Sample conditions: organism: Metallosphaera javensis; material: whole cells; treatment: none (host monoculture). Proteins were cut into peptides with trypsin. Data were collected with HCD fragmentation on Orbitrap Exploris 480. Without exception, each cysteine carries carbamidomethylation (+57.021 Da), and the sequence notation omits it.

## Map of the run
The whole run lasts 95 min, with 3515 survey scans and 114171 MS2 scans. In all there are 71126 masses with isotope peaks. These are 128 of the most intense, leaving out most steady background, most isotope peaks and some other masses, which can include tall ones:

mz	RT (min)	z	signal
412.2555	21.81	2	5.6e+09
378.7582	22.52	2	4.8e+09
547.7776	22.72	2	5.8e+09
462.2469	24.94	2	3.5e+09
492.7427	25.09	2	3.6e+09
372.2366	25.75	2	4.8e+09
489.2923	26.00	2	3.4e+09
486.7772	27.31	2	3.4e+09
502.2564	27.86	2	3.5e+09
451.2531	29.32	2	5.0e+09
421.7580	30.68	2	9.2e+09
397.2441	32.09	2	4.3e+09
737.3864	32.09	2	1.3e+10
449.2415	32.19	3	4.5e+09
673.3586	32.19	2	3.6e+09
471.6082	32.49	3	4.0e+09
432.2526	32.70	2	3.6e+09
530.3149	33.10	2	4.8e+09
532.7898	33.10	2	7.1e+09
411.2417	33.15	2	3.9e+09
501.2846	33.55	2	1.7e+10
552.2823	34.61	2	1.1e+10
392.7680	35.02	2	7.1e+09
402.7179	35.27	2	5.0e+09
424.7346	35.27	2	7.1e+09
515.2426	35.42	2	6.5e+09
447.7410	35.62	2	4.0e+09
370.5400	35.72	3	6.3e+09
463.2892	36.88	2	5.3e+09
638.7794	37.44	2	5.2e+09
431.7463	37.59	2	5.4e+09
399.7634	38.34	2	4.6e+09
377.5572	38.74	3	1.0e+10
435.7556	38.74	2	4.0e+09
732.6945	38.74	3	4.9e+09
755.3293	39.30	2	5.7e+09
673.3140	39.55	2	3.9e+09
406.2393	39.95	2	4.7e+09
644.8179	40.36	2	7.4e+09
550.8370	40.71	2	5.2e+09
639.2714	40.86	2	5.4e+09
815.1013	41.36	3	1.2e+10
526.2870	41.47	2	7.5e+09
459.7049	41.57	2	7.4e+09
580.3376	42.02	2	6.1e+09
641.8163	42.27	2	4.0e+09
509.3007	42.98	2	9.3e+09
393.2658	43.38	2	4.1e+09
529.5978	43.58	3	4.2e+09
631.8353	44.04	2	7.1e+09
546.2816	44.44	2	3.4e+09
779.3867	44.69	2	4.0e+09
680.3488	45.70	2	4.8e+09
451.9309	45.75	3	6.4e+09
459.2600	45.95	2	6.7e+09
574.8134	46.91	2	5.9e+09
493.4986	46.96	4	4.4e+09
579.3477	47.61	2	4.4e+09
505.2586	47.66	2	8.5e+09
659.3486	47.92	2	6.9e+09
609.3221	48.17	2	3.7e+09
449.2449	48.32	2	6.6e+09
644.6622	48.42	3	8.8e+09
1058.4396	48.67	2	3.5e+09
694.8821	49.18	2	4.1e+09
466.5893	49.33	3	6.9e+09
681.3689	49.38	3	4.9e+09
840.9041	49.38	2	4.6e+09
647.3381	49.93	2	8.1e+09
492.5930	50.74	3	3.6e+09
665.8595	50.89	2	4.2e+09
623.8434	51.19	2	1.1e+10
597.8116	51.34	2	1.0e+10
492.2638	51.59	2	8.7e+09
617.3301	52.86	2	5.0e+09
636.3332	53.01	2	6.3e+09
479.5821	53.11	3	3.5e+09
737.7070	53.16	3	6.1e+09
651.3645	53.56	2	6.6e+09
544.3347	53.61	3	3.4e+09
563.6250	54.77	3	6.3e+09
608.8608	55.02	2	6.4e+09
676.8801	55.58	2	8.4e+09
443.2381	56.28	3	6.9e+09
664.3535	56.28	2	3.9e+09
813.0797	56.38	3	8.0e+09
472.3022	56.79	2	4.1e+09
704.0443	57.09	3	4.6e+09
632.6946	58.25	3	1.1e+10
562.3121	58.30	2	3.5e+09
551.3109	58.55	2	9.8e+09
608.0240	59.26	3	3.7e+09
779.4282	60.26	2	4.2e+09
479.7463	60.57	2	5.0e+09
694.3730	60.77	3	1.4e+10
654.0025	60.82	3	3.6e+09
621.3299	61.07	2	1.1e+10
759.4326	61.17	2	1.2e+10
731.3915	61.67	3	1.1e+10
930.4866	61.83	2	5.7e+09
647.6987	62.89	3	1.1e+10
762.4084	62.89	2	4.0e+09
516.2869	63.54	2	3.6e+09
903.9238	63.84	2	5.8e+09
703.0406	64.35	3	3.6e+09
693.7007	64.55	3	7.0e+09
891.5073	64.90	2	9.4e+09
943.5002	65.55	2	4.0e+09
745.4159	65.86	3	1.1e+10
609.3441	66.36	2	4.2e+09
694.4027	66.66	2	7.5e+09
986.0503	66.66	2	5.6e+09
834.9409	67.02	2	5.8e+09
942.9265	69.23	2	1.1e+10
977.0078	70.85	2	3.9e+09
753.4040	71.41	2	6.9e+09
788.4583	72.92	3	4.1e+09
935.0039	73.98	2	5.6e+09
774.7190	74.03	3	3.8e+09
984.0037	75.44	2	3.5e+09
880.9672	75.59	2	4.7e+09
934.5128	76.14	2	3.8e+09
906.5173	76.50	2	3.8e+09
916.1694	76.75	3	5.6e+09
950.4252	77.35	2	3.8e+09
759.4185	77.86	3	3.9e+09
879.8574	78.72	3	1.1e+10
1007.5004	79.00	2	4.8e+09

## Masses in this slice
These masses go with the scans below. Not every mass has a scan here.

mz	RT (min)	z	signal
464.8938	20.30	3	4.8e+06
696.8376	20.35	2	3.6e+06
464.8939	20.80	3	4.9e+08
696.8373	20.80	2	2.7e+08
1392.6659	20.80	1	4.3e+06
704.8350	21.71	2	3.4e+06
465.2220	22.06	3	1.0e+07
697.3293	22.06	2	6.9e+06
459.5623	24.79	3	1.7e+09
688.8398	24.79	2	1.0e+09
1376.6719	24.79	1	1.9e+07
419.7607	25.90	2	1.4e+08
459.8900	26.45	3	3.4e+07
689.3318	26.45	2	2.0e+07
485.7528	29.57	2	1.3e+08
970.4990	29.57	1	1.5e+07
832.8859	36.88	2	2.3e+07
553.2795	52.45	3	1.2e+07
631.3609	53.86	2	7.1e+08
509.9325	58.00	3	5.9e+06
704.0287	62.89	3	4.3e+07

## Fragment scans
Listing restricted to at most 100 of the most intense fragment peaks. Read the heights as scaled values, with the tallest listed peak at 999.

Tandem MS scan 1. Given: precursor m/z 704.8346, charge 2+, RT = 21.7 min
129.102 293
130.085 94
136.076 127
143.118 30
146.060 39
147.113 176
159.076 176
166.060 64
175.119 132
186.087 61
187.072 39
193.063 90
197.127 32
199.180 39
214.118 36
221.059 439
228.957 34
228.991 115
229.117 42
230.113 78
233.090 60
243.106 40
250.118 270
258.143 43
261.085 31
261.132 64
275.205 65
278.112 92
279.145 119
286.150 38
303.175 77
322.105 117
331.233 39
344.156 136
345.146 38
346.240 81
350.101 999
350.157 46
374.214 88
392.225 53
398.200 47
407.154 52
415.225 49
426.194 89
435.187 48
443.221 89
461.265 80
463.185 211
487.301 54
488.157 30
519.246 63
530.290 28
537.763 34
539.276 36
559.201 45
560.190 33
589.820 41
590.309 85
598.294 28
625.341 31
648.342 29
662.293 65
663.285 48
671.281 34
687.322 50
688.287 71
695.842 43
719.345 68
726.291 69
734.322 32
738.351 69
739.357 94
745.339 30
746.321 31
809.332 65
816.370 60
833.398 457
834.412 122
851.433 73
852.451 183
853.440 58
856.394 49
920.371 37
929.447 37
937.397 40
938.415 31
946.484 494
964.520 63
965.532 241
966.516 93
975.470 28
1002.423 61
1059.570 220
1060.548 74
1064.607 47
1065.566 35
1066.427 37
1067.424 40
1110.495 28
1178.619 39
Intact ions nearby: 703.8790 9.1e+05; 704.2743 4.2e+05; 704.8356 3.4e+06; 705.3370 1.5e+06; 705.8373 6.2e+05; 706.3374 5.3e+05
Proposed sequence: M[Dioxidation]GEIINEEDAKK, 85%; something else, 15%
What each peak is: 129.102 (y1-H2O+), 130.085 (y1-NH3+), 147.113 (y1+), 159.076 (GE-CO internal), 187.072 (GE internal), 193.063 (a2+), 221.059 (b2+), 275.205 (y2+), 322.105 (a3+), 346.240 (y3+), 350.101 (b3+), 435.187 (a4+), 461.265 (y4+), 463.185 (b4+), 530.290 (y9++), 590.309 (y5+), 695.842 (precursor-H2O++), 719.345 (y6+), 816.370 (y7-NH3+), 833.398 (y7+), 929.447 (y8-NH3+), 946.484 (y8+), 1059.570 (y9+)

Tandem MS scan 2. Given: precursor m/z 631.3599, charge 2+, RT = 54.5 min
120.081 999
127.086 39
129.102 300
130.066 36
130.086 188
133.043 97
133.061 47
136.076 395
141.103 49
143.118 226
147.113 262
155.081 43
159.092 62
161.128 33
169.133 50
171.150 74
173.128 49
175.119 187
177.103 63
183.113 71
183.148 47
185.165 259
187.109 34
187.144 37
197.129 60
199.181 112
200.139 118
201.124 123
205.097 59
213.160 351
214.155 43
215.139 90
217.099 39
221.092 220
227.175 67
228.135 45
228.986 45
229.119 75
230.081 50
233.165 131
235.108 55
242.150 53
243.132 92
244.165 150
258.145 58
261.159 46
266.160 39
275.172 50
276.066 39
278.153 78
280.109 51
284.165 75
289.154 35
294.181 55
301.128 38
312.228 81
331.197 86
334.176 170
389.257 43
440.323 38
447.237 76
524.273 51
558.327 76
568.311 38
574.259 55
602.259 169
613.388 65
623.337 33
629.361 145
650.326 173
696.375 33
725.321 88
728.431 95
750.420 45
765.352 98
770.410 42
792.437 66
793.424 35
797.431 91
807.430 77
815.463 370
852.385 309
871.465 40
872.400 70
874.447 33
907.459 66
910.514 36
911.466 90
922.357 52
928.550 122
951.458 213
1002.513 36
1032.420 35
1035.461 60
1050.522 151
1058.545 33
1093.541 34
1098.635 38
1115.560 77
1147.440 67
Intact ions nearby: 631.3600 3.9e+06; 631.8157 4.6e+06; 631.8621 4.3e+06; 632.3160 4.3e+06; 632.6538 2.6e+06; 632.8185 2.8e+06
Proposed sequence: YGLISVAGGLSPK, 99%
What each peak is: 129.102 (y1-H2O+), 130.086 (y1-NH3+), 136.076 (Y immonium), 147.113 (y1+), 221.092 (b2+), 228.135 (VAG internal), 244.165 (y2+), 258.145 (SVA internal), 331.197 (y3+), 334.176 (b3+), 558.327 (y6+), 629.361 (y7+), 728.431 (y8+), 815.463 (y9+), 928.550 (y10+)

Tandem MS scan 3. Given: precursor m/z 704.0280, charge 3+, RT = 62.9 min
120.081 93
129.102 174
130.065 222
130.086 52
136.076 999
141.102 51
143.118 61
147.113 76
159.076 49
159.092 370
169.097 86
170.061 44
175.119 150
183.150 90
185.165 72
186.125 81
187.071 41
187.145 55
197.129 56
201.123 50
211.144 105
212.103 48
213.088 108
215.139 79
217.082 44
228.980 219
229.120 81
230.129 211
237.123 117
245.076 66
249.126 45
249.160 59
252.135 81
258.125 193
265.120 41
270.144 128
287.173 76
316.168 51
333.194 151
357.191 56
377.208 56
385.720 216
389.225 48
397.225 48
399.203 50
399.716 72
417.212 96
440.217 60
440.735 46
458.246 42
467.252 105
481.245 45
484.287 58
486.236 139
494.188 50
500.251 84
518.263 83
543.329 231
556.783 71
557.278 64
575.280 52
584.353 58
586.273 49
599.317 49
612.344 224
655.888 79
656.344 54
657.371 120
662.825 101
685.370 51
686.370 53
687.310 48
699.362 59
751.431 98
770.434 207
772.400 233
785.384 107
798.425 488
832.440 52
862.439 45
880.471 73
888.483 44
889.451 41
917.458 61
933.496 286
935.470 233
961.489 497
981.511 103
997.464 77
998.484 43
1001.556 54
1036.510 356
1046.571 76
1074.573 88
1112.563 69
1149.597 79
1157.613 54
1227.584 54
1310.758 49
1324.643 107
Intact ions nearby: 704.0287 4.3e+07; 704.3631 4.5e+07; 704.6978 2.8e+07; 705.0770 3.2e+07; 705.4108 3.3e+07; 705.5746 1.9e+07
Proposed sequence: VIRDQWYITYDNPLWK, 99%
What each peak is: 129.102 (y1-H2O+), 130.086 (y1-NH3+), 136.076 (Y immonium), 147.113 (y1+), 159.092 (W immonium), 183.150 (PL-CO internal), 185.165 (a2+), 187.145 (IT-CO internal), 197.129 (IT-H2O internal), 211.144 (PL internal), 212.103 (NP internal), 215.139 (IT internal), 237.123 (TY-CO internal), 265.120 (TY internal), 316.168 (y2-NH3+), 333.194 (y2+), 397.225 (PLW internal), 399.716 (b6++), 440.217 (DNPL internal), 481.245 (b7++), 484.287 (b4+), 494.188 (TYDN internal), 543.329 (y4+), 584.353 (a5+), 586.273 (RDQW internal), 612.344 (b5+), 657.371 (y5+), 770.434 (a6+), 772.400 (y6+), 798.425 (b6+), 889.451 (b14++), 917.458 (y7-H2O+), 933.496 (a7+), 935.470 (y7+), 961.489 (b7+), 1036.510 (y8+), 1046.571 (a8+), 1074.573 (b8+), 1149.597 (y9+), 1157.613 (b9-H2O+)

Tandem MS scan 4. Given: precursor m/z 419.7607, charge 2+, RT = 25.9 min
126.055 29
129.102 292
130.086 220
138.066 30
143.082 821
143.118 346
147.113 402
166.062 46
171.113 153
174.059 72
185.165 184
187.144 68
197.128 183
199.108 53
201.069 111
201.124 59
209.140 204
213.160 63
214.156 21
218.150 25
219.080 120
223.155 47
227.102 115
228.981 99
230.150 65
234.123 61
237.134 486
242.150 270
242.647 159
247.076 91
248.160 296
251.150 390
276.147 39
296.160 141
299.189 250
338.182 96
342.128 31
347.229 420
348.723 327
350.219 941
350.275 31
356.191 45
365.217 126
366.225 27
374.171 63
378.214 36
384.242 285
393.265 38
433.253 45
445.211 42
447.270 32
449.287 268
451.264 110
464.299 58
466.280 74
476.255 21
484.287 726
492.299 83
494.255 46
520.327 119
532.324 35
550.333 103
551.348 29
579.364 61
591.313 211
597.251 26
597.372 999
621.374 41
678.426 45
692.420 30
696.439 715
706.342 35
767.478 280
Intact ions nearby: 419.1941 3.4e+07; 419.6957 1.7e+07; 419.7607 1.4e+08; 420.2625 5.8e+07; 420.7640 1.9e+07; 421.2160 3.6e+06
Proposed sequence: AAVLHVTK, 99%
What each peak is: 129.102 (y1-H2O+), 130.086 (y1-NH3+), 143.082 (b2+), 143.118 (AV-CO internal), 147.113 (y1+), 171.113 (AV internal), 185.165 (VL-CO internal), 201.124 (VT internal), 209.140 (HV-CO internal), 213.160 (VL internal), 214.156 (a3+), 223.155 (LH-CO internal), 230.150 (y2-H2O+), 237.134 (HV internal), 242.150 (b3+), 242.647 (y4++), 248.160 (y2+), 251.150 (LH internal), 299.189 (y5++), 338.182 (HVT internal), 347.229 (y3+), 348.723 (y6++), 350.219 (VLH internal), 384.242 (y7++), 449.287 (VLHV internal), 451.264 (LHVT internal), 466.280 (y4-H2O+), 484.287 (y4+), 579.364 (y5-H2O+), 597.372 (y5+), 678.426 (y6-H2O+), 696.439 (y6+), 767.478 (y7+)

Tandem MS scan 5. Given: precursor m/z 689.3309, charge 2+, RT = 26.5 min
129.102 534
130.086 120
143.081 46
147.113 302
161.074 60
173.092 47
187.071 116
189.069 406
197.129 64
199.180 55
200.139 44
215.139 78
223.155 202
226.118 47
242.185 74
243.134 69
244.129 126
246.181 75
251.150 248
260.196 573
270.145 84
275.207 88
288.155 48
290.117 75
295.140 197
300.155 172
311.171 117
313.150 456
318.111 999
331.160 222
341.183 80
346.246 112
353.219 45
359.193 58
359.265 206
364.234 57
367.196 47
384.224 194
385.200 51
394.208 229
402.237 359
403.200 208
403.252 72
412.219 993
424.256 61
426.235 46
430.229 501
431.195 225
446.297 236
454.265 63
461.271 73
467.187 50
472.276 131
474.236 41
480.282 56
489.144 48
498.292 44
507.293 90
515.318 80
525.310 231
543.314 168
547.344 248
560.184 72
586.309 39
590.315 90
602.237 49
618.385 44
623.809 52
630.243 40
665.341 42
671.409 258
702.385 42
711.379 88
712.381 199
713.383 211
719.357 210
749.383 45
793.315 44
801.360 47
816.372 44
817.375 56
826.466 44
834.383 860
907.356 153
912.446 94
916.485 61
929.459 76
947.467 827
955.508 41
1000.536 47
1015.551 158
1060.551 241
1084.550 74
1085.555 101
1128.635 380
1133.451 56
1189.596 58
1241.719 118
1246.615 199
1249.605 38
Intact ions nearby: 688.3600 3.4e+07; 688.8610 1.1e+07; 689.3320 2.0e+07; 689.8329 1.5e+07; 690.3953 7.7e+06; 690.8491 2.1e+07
Compared with scan 1, the neutral mass is about 31.01 Da lighter. Shared peaks include scan 1's y1+, y2+, y3+, y4+, y5+ and y6+.
Proposed sequence: MGEIIN[Deamidated]EEDAKK, 99%
What each peak is: 129.102 (y1-H2O+), 130.086 (y1-NH3+), 147.113 (y1+), 161.074 (a2+), 189.069 (b2+), 275.207 (y2+), 290.117 (a3+), 300.155 (GEI internal), 318.111 (b3+), 346.246 (y3+), 403.200 (a4+), 431.195 (b4+), 461.271 (y4+), 474.236 (y8++), 489.144 (N[Deamidated]EED internal), 590.315 (y5+), 623.809 (y11++), 719.357 (y6+), 816.372 (y7-H2O+), 834.383 (y7+), 929.459 (y8-H2O+), 947.467 (y8+), 1060.551 (y9+), 1189.596 (y10+), 1246.615 (y11+)

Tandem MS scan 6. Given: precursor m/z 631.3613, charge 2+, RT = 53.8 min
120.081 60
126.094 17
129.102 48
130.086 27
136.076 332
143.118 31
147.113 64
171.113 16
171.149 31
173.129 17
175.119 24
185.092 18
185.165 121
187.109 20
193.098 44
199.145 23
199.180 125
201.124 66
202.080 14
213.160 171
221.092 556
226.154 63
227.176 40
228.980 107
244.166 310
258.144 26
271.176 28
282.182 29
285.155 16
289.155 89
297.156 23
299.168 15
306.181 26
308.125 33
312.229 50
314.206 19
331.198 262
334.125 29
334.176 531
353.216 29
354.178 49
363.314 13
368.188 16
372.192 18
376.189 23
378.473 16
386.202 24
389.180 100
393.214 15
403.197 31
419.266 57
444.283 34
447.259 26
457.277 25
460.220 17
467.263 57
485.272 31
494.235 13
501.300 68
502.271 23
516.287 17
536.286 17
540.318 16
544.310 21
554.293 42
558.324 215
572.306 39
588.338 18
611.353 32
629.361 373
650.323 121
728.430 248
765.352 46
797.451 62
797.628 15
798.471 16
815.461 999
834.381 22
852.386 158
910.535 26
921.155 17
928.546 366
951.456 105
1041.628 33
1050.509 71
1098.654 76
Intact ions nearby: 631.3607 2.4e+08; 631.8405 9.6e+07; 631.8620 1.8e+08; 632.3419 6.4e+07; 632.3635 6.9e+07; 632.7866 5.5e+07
The same precursor as scan 2. Shared peaks include that scan's y1+, y2+, y3+, y6+, y7+, y8+, y9+ and y10+.
Proposed sequence: YGLISVAGGLSPK, 99%
What each peak is: 129.102 (y1-H2O+), 130.086 (y1-NH3+), 136.076 (Y immonium), 143.118 (GL-CO internal), 147.113 (y1+), 171.113 (GL internal), 173.129 (IS-CO internal), 185.092 (SP internal), 187.109 (SV internal), 193.098 (a2+), 199.180 (LI-CO internal), 201.124 (IS internal), 221.092 (b2+), 226.154 (y2-H2O+), 227.176 (LI internal), 244.166 (y2+), 258.144 (SVA internal), 285.155 (VAGG internal), 306.181 (a3+), 314.206 (LIS internal), 331.198 (y3+), 334.176 (b3+), 419.266 (a4+), 444.283 (y4+), 447.259 (b4+), 501.300 (y5+), 516.287 (b5-H2O+), 540.318 (y6-H2O+), 558.324 (y6+), 611.353 (y7-H2O+), 629.361 (y7+), 728.430 (y8+), 797.451 (y9-H2O+), 815.461 (y9+), 910.535 (y10-H2O+), 928.546 (y10+), 1041.628 (y11+), 1098.654 (y12+)

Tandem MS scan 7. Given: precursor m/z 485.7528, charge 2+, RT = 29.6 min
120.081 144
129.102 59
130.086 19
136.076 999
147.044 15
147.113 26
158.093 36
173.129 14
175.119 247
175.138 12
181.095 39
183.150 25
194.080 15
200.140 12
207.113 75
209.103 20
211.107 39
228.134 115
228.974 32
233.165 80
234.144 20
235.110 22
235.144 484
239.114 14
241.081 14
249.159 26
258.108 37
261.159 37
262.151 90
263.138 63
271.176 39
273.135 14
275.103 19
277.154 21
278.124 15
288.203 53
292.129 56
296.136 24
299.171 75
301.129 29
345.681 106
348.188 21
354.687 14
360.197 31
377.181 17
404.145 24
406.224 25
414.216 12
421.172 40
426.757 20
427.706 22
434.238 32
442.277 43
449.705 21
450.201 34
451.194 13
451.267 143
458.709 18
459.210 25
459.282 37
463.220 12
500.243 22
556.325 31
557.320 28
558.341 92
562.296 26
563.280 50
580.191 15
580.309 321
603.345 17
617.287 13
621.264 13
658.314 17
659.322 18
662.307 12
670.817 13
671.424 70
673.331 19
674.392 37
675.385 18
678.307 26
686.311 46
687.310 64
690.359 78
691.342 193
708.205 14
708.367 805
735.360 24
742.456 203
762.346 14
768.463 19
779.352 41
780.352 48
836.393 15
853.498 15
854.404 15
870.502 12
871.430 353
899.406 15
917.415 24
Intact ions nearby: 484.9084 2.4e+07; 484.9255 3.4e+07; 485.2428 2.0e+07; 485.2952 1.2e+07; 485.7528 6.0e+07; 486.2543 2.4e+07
Proposed sequence: VYQEYLR, 98%
What each peak is: 136.076 (Y immonium), 158.093 (y1-NH3+), 175.119 (y1+), 235.144 (a2+), 249.159 (YL-CO internal), 258.108 (QE internal), 263.138 (b2+), 271.176 (y2-NH3+), 277.154 (YL internal), 288.203 (y2+), 292.129 (YQ internal), 345.681 (y5-H2O++), 354.687 (y5++), 421.172 (YQE internal), 427.706 (y6-NH3++), 434.238 (y3-NH3+), 451.267 (y3+), 562.296 (y4-H2O+), 563.280 (y4-NH3+), 580.309 (y4+), 690.359 (y5-H2O+), 691.342 (y5-NH3+), 708.367 (y5+), 854.404 (y6-NH3+), 871.430 (y6+)

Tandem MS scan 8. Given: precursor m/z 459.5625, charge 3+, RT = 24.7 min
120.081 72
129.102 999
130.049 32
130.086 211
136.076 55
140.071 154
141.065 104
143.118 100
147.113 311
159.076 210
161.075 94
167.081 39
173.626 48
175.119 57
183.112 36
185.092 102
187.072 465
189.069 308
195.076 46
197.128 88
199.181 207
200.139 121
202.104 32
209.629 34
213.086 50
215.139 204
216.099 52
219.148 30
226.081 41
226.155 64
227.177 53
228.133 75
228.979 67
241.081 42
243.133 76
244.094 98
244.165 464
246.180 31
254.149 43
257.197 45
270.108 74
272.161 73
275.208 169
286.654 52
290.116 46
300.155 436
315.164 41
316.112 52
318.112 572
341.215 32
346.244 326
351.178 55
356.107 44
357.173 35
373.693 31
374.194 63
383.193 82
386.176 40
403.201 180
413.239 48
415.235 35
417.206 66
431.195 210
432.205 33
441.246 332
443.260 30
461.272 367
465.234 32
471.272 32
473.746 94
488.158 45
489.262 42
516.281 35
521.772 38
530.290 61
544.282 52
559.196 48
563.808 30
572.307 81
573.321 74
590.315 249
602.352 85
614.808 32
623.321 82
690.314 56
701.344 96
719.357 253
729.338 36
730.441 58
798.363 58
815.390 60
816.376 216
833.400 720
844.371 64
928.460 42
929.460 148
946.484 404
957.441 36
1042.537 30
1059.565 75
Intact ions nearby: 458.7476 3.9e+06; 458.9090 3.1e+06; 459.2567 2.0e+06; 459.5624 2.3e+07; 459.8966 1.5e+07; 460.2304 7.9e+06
Relative to scan 5, the neutral mass is about 0.98 Da lighter. Shared peaks include that scan's b3+, b4+, y1+, y2+, y3+, y4+, y5+ and y6+. Shifted by that mass, divided by the ion's charge: scan 5's y7+ to 833.400, y8+ to 946.484, y8++ to 473.746, y9+ to 1059.565, y11++ to 623.321.
Proposed sequence: MGEIINEEDAKK, 99%
What each peak is: 129.102 (y1-H2O+), 130.086 (y1-NH3+), 147.113 (y1+), 159.076 (GE-CO internal), 161.075 (a2+), 173.626 (y3++), 187.072 (GE internal), 189.069 (b2+), 199.181 (II-CO internal), 200.139 (AK internal), 215.139 (EI-CO internal), 216.099 (NE-CO internal), 226.081 (NE-H2O internal), 227.177 (II internal), 228.133 (IN internal), 243.133 (EI internal), 244.094 (NE internal), 257.197 (y2-H2O+), 275.208 (y2+), 286.654 (y5-H2O++), 290.116 (a3+), 300.155 (GEI internal), 315.164 (DAK internal), 316.112 (EDA internal), 318.112 (b3+), 346.244 (y3+), 351.178 (y6-H2O++), 403.201 (a4+), 413.239 (GEII internal), 417.206 (y7++), 431.195 (b4+), 443.260 (y4-H2O+), 461.272 (y4+), 465.234 (y8-NH3++), 473.746 (y8++), 521.772 (y9-NH3++), 530.290 (y9++), 544.282 (b5+), 572.307 (y5-H2O+), 590.315 (y5+), 614.808 (y11-NH3++), 623.321 (y11++), 701.344 (y6-H2O+), 719.357 (y6+), 815.390 (y7-H2O+), 816.376 (y7-NH3+), 833.400 (y7+), 929.460 (y8-NH3+), 946.484 (y8+), 1042.537 (y9-NH3+), 1059.565 (y9+)

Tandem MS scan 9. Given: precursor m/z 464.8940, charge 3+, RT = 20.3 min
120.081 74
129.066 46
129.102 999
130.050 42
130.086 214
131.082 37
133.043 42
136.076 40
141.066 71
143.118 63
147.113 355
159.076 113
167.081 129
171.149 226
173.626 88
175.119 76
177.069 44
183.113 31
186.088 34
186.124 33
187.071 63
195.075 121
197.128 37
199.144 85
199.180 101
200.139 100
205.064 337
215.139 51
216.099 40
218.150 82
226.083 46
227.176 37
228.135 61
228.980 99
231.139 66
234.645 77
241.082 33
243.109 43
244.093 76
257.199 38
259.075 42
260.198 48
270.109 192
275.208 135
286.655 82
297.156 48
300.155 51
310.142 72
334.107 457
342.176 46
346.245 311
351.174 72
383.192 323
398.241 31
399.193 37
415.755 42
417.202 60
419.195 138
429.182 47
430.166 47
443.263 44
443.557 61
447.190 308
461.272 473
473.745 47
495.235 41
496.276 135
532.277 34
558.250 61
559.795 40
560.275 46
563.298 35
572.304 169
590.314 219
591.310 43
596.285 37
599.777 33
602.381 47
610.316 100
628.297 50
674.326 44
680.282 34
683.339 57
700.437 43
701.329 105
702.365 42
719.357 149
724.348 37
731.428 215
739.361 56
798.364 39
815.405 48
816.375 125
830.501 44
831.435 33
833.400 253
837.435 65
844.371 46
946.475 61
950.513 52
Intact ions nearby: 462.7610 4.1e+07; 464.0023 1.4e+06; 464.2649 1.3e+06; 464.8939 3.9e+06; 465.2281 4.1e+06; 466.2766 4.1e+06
Compared with scan 8, the neutral mass is about 15.99 Da heavier. The peaks in common include scan 8's y3++, y4+, y5+, y6+, y7+, y7++, y8+ and y8++. Moved by the same mass: scan 8's b2+ to 205.064, b3+ to 334.107, b4+ to 447.190, b5+ to 560.275.
Proposed sequence: M[Oxidation]GEIINEEDAKK, 99%
What each peak is: 129.102 (y1-H2O+), 130.086 (y1-NH3+), 141.066 (b2-CH4SO+), 147.113 (y1+), 159.076 (GE-CO internal), 173.626 (y3++), 177.069 (a2+), 187.071 (GE internal), 199.180 (II-CO internal), 200.139 (AK internal), 205.064 (b2+), 216.099 (NE-CO internal), 226.083 (NE-H2O internal), 227.176 (II internal), 228.135 (IN internal), 231.139 (y4++), 244.093 (NE internal), 257.199 (y2-H2O+), 270.109 (b3-CH4SO+), 275.208 (y2+), 286.655 (y5-H2O++), 300.155 (GEI internal), 334.107 (b3+), 346.245 (y3+), 351.174 (y6-H2O++), 383.192 (b4-CH4SO+), 417.202 (y7++), 419.195 (a4+), 429.182 (b4-H2O+), 443.263 (y4-H2O+), 447.190 (b4+), 461.272 (y4+), 473.745 (y8++), 496.276 (b5-CH4SO+), 532.277 (a5+), 560.275 (b5+), 572.304 (y5-H2O+), 590.314 (y5+), 610.316 (b6-CH4SO+), 719.357 (y6+), 739.361 (b7-CH4SO+), 816.375 (y7-NH3+), 833.400 (y7+), 946.475 (y8+)

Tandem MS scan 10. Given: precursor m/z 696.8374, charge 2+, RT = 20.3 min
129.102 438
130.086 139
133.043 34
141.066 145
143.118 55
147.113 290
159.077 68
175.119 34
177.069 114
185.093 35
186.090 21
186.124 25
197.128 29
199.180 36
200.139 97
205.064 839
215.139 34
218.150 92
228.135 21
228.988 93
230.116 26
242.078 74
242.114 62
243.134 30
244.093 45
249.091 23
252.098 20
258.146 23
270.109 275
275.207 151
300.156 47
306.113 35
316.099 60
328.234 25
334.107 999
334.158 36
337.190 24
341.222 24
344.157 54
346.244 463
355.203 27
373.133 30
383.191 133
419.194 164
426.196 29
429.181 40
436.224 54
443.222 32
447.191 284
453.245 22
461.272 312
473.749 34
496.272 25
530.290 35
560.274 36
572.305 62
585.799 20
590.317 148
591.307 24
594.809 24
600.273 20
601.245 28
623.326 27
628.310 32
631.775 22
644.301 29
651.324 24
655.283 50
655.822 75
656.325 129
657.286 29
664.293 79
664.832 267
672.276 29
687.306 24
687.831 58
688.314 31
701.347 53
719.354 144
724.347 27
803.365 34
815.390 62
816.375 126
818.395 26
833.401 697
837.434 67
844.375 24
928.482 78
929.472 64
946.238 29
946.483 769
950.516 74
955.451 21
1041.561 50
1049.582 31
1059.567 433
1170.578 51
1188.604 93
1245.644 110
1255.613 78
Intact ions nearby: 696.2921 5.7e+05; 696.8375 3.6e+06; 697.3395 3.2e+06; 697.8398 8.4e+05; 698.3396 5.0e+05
Same neutral mass as scan 9, in a different charge state and at about the same time. Shared peaks include that scan's y2+, y3+, y4+, y5+, y6+, y7+, y8+ and y8++.
Proposed sequence: M[Oxidation]GEIINEEDAKK, 99%
What each peak is: 129.102 (y1-H2O+), 130.086 (y1-NH3+), 141.066 (b2-CH4SO+), 147.113 (y1+), 177.069 (a2+), 200.139 (AK internal), 205.064 (b2+), 215.139 (EI-CO internal), 228.135 (IN internal), 243.134 (EI internal), 244.093 (NE internal), 270.109 (b3-CH4SO+), 275.207 (y2+), 300.156 (GEI internal), 306.113 (a3+), 316.099 (b3-H2O+), 328.234 (y3-H2O+), 334.107 (b3+), 346.244 (y3+), 373.133 (NEE internal), 383.191 (b4-CH4SO+), 419.194 (a4+), 429.181 (b4-H2O+), 447.191 (b4+), 461.272 (y4+), 473.749 (y8++), 530.290 (y9++), 560.274 (b5+), 572.305 (y5-H2O+), 585.799 (y10-H2O++), 590.317 (y5+), 594.809 (y10++), 623.326 (y11++), 657.286 (b6-NH3+), 687.831 (precursor-H2O++), 701.347 (y6-H2O+), 719.354 (y6+), 803.365 (b7+), 815.390 (y7-H2O+), 816.375 (y7-NH3+), 833.401 (y7+), 928.482 (y8-H2O+), 946.483 (y8+), 1041.561 (y9-H2O+), 1059.567 (y9+), 1188.604 (y10+), 1245.644 (y11+)

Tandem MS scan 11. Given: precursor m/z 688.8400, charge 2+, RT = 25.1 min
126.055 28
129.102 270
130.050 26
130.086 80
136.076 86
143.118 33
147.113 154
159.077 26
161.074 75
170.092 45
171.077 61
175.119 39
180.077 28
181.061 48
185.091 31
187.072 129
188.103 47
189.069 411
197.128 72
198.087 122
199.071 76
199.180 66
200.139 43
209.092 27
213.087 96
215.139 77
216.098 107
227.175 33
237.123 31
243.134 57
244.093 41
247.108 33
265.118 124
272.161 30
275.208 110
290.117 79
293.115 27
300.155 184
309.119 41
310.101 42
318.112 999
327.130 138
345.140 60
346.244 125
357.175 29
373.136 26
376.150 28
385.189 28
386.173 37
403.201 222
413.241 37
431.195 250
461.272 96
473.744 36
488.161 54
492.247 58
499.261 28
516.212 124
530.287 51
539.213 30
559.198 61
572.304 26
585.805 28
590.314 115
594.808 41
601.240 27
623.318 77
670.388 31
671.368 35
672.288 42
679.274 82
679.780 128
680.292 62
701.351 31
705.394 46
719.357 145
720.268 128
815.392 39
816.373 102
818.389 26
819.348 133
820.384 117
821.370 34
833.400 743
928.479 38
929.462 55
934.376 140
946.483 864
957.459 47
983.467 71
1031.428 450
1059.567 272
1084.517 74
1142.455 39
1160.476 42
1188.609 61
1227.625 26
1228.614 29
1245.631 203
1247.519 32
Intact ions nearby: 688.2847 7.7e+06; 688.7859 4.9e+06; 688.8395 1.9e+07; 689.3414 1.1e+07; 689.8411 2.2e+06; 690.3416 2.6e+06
The same neutral mass as scan 8, at another charge and at about the same time. Shared peaks include that scan's y5+, y6+, y7+, y8+, y8++, y9+, y9++ and y11++.
Proposed sequence: MGEIINEEDAKK, 99%
What each peak is: 129.102 (y1-H2O+), 130.086 (y1-NH3+), 147.113 (y1+), 159.077 (GE-CO internal), 161.074 (a2+), 187.072 (GE internal), 189.069 (b2+), 199.180 (II-CO internal), 200.139 (AK internal), 215.139 (EI-CO internal), 216.098 (NE-CO internal), 227.175 (II internal), 243.134 (EI internal), 244.093 (NE internal), 275.208 (y2+), 290.117 (a3+), 300.155 (GEI internal), 318.112 (b3+), 346.244 (y3+), 357.175 (INE internal), 373.136 (NEE internal), 403.201 (a4+), 413.241 (GEII internal), 431.195 (b4+), 461.272 (y4+), 473.744 (y8++), 488.161 (NEED internal), 530.287 (y9++), 572.304 (y5-H2O+), 585.805 (y10-H2O++), 590.314 (y5+), 594.808 (y10++), 623.318 (y11++), 701.351 (y6-H2O+), 719.357 (y6+), 815.392 (y7-H2O+), 816.373 (y7-NH3+), 833.400 (y7+), 928.479 (y8-H2O+), 929.462 (y8-NH3+), 946.483 (y8+), 1031.428 (b9+), 1059.567 (y9+), 1188.609 (y10+), 1227.625 (y11-H2O+), 1228.614 (y11-NH3+), 1245.631 (y11+)

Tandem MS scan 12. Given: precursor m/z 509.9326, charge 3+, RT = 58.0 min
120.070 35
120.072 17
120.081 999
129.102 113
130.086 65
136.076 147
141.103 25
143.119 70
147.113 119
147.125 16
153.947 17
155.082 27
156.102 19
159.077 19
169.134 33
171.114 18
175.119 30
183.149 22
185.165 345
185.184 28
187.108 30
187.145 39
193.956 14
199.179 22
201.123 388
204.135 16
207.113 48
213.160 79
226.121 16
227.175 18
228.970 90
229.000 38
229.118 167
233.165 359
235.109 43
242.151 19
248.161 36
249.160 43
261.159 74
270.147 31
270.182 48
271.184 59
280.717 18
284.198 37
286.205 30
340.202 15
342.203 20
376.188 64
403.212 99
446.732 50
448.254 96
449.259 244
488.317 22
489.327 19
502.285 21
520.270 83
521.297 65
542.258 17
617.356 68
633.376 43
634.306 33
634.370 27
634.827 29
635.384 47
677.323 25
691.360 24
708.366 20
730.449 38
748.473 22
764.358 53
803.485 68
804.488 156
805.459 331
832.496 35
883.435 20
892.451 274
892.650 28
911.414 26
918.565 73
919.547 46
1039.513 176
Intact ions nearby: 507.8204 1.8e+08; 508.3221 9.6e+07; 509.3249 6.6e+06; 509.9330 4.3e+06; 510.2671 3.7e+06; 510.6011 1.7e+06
Proposed sequence: FIDIFSPERFEK, 95%
What each peak is: 120.081 (F immonium), 129.102 (y1-H2O+), 130.086 (y1-NH3+), 147.113 (y1+), 233.165 (a2+), 261.159 (b2+), 342.203 (IDI internal), 376.188 (b3+), 403.212 (y6++), 446.732 (y7++), 520.270 (y8++), 708.366 (y5+), 892.451 (y7+), 1039.513 (y8+)

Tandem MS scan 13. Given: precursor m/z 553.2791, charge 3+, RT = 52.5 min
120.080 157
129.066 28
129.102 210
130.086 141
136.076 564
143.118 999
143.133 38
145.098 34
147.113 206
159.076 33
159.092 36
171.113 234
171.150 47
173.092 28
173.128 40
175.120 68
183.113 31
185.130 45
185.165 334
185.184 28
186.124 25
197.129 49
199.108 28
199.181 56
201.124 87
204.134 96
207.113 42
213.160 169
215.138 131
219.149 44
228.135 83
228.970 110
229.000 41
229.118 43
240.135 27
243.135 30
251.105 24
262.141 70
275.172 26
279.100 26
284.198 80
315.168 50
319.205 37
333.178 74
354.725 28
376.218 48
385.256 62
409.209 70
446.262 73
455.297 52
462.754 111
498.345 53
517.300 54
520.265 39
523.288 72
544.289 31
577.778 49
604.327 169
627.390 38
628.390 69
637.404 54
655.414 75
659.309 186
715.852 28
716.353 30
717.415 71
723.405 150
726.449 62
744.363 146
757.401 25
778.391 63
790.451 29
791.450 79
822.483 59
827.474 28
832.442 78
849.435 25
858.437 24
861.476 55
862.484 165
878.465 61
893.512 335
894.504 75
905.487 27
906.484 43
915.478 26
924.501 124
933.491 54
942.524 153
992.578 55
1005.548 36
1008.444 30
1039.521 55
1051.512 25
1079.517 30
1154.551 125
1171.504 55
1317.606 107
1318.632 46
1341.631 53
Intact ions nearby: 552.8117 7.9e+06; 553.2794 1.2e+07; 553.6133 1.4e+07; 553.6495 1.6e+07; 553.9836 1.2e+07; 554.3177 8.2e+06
Proposed sequence: GLGLYDDYRPVFDK, 99%
What each peak is: 120.080 (F immonium), 129.102 (y1-H2O+), 130.086 (y1-NH3+), 136.076 (Y immonium), 143.118 (a2+), 147.113 (y1+), 171.113 (b2+), 197.129 (PV internal), 228.135 (b3+), 251.105 (YD-CO internal), 262.141 (y2+), 279.100 (YD internal), 284.198 (LGL internal), 409.209 (y3+), 462.754 (y7++), 520.265 (y8++), 577.778 (y9++), 659.309 (y10++), 715.852 (y11++), 716.353 (y11++ M+1), 744.363 (y12++), 906.484 (y7-H2O+), 924.501 (y7+), 1039.521 (y8+), 1154.551 (y9+), 1317.606 (y10+)

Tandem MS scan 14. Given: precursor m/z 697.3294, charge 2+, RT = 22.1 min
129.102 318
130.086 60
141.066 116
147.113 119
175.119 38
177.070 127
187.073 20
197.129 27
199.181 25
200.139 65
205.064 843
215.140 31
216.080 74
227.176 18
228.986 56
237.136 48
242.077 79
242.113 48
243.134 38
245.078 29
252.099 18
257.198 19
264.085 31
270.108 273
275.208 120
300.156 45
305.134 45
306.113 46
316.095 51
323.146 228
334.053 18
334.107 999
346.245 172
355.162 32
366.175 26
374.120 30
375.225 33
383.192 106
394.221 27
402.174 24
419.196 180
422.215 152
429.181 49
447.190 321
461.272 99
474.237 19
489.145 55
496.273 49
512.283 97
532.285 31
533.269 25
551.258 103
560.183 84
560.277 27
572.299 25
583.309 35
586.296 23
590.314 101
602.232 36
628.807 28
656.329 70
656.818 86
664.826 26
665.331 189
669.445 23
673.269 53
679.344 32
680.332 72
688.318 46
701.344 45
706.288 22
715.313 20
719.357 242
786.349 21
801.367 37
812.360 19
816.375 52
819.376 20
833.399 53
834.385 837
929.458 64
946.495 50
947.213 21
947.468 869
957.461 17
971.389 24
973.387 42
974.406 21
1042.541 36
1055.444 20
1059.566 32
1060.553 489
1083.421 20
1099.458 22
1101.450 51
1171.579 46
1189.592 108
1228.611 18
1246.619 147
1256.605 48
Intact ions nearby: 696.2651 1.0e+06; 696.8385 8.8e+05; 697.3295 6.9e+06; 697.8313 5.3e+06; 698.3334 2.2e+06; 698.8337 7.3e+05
Against scan 10, the neutral mass is about 0.98 Da heavier. Recurring here: that scan's b4+, b5+, y1+, y2+, y3+, y4+, y5+ and y6+. Moved by the same mass, divided by the ion's charge: that scan's y7+ to 834.385, y8+ to 947.468, y8++ to 474.237, y9+ to 1060.553, y10+ to 1189.592.
Proposed sequence: M[Oxidation]GEIIN[Deamidated]EEDAKK, 99%
What each peak is: 129.102 (y1-H2O+), 130.086 (y1-NH3+), 141.066 (b2-CH4SO+), 147.113 (y1+), 177.070 (a2+), 187.073 (GE internal), 199.181 (II-CO internal), 200.139 (AK internal), 205.064 (b2+), 215.140 (EI-CO internal), 227.176 (II internal), 243.134 (EI internal), 245.078 (N[Deamidated]E internal), 257.198 (y2-H2O+), 270.108 (b3-CH4SO+), 275.208 (y2+), 300.156 (GEI internal), 306.113 (a3+), 316.095 (b3-H2O+), 334.107 (b3+), 346.245 (y3+), 374.120 (N[Deamidated]EE internal), 383.192 (b4-CH4SO+), 419.196 (a4+), 429.181 (b4-H2O+), 447.190 (b4+), 461.272 (y4+), 474.237 (y8++), 489.145 (N[Deamidated]EED internal), 496.273 (b5-CH4SO+), 560.277 (b5+), 572.299 (y5-H2O+), 586.296 (y10-H2O++), 590.314 (y5+), 665.331 (precursor-CH4SO++), 688.318 (precursor-H2O++), 701.344 (y6-H2O+), 719.357 (y6+), 816.375 (y7-H2O+), 834.385 (y7+), 929.458 (y8-H2O+), 947.468 (y8+), 1042.541 (y9-H2O+), 1060.553 (y9+), 1101.450 (b10-H2O+), 1171.579 (y10-H2O+), 1189.592 (y10+), 1228.611 (y11-H2O+), 1246.619 (y11+)

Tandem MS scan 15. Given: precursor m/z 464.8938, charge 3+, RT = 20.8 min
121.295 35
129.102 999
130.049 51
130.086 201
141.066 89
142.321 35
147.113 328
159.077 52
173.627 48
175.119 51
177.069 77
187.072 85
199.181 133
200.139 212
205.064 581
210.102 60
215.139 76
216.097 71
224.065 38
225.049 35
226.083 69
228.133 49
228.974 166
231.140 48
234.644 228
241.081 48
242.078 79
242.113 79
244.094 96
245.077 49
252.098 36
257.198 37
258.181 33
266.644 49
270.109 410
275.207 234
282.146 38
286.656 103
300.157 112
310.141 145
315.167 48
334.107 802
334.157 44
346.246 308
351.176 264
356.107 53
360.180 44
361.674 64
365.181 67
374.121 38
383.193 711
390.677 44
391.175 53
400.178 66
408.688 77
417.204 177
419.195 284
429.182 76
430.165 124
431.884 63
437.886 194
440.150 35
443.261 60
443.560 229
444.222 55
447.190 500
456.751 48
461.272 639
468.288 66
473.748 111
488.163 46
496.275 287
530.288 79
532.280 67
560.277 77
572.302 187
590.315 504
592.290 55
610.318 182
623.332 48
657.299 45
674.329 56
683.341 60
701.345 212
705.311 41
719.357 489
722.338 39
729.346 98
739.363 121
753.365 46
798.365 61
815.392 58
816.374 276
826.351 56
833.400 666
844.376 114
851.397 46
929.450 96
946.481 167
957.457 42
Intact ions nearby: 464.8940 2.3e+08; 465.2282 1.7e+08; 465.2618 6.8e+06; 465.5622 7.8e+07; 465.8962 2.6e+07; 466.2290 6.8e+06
The same precursor as scan 9 and at about the same time. The peaks in common include scan 9's y4+, y4++, y5+, y6+, y7+, y7++, y8+ and y8++.
Proposed sequence: M[Oxidation]GEIINEEDAKK, 99%
What each peak is: 129.102 (y1-H2O+), 130.086 (y1-NH3+), 141.066 (b2-CH4SO+), 147.113 (y1+), 159.077 (GE-CO internal), 173.627 (y3++), 177.069 (a2+), 187.072 (GE internal), 200.139 (AK internal), 205.064 (b2+), 216.097 (NE-CO internal), 226.083 (NE-H2O internal), 228.133 (IN internal), 231.140 (y4++), 244.094 (NE internal), 245.077 (ED internal), 257.198 (y2-H2O+), 258.181 (y2-NH3+), 270.109 (b3-CH4SO+), 275.207 (y2+), 282.146 (GEI-H2O internal), 286.656 (y5-H2O++), 300.157 (GEI internal), 315.167 (DAK internal), 334.107 (b3+), 346.246 (y3+), 351.176 (y6-H2O++), 356.107 (EED-H2O internal), 360.180 (y6++), 374.121 (EED internal), 383.193 (b4-CH4SO+), 408.688 (y7-NH3++), 417.204 (y7++), 419.195 (a4+), 429.182 (b4-H2O+), 443.261 (y4-H2O+), 443.560 (precursor-CH4SO+++), 447.190 (b4+), 461.272 (y4+), 473.748 (y8++), 488.163 (NEED internal), 496.275 (b5-CH4SO+), 530.288 (y9++), 532.280 (a5+), 560.277 (b5+), 572.302 (y5-H2O+), 590.315 (y5+), 610.318 (b6-CH4SO+), 657.299 (b6-NH3+), 701.345 (y6-H2O+), 719.357 (y6+), 739.363 (b7-CH4SO+), 815.392 (y7-H2O+), 816.374 (y7-NH3+), 833.400 (y7+), 929.450 (y8-NH3+), 946.481 (y8+)

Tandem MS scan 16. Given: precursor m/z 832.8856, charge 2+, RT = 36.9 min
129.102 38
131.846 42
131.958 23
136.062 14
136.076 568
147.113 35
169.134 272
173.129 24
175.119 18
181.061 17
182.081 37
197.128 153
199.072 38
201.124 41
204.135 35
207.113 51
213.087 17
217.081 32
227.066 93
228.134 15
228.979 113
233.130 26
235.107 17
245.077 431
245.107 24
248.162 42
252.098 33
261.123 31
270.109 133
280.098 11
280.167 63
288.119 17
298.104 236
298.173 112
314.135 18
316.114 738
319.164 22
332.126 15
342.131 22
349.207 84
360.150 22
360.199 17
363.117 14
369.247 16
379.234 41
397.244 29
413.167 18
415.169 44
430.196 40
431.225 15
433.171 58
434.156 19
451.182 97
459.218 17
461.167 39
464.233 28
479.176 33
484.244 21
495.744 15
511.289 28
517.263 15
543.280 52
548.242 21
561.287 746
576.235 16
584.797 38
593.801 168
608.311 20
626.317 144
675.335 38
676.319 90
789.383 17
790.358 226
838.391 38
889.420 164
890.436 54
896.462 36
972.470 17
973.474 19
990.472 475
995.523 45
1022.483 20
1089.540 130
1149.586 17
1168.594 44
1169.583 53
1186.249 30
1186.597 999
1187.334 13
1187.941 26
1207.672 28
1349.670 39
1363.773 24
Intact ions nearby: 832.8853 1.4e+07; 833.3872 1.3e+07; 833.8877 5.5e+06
Proposed sequence: EDAYPVTVNDPDTTK, 99%
What each peak is: 129.102 (y1-H2O+), 136.076 (Y immonium), 147.113 (y1+), 169.134 (PV-CO internal), 173.129 (VT-CO internal), 197.128 (PV internal), 201.124 (VT internal), 207.113 (AY-CO internal), 213.087 (DP internal), 217.081 (a2+), 227.066 (b2-H2O+), 233.130 (YP-CO internal), 235.107 (AY internal), 245.077 (b2+), 248.162 (y2+), 261.123 (YP internal), 280.167 (PVT-H2O internal), 288.119 (a3+), 298.104 (b3-H2O+), 298.173 (PVT internal), 314.135 (PDT internal), 316.114 (b3+), 349.207 (y3+), 397.244 (PVTV internal), 430.196 (TVND internal), 451.182 (a4+), 461.167 (b4-H2O+), 464.233 (y4+), 479.176 (b4+), 495.744 (y9++), 511.289 (PVTVN internal), 543.280 (y5-H2O+), 561.287 (y5+), 576.235 (b5+), 584.797 (y11-H2O++), 593.801 (y11++), 626.317 (PVTVND internal), 675.335 (y12++), 676.319 (y6+), 790.358 (y7+), 889.420 (y8+), 972.470 (y9-H2O+), 973.474 (y9-H2O+ M+1), 990.472 (y9+), 1089.540 (y10+), 1168.594 (y11-H2O+), 1169.583 (y11-NH3+), 1186.597 (y11+), 1349.670 (y12+)

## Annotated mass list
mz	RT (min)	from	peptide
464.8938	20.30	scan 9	M[Oxidation]GEIINEEDAKK
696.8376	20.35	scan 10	M[Oxidation]GEIINEEDAKK
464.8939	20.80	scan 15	M[Oxidation]GEIINEEDAKK
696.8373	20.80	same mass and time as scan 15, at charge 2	M[Oxidation]GEIINEEDAKK
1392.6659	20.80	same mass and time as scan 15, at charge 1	M[Oxidation]GEIINEEDAKK
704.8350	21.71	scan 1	M[Dioxidation]GEIINEEDAKK
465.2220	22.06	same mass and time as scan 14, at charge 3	M[Oxidation]GEIIN[Deamidated]EEDAKK
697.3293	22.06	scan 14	M[Oxidation]GEIIN[Deamidated]EEDAKK
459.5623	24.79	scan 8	MGEIINEEDAKK
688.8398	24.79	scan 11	MGEIINEEDAKK
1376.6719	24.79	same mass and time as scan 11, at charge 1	MGEIINEEDAKK
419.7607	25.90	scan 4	AAVLHVTK
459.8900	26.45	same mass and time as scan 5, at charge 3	MGEIIN[Deamidated]EEDAKK
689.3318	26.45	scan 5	MGEIIN[Deamidated]EEDAKK
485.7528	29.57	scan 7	VYQEYLR
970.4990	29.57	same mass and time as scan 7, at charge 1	VYQEYLR
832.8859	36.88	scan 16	EDAYPVTVNDPDTTK
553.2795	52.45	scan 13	GLGLYDDYRPVFDK
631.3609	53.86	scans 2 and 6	YGLISVAGGLSPK
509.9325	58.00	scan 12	FIDIFSPERFEK
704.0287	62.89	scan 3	VIRDQWYITYDNPLWK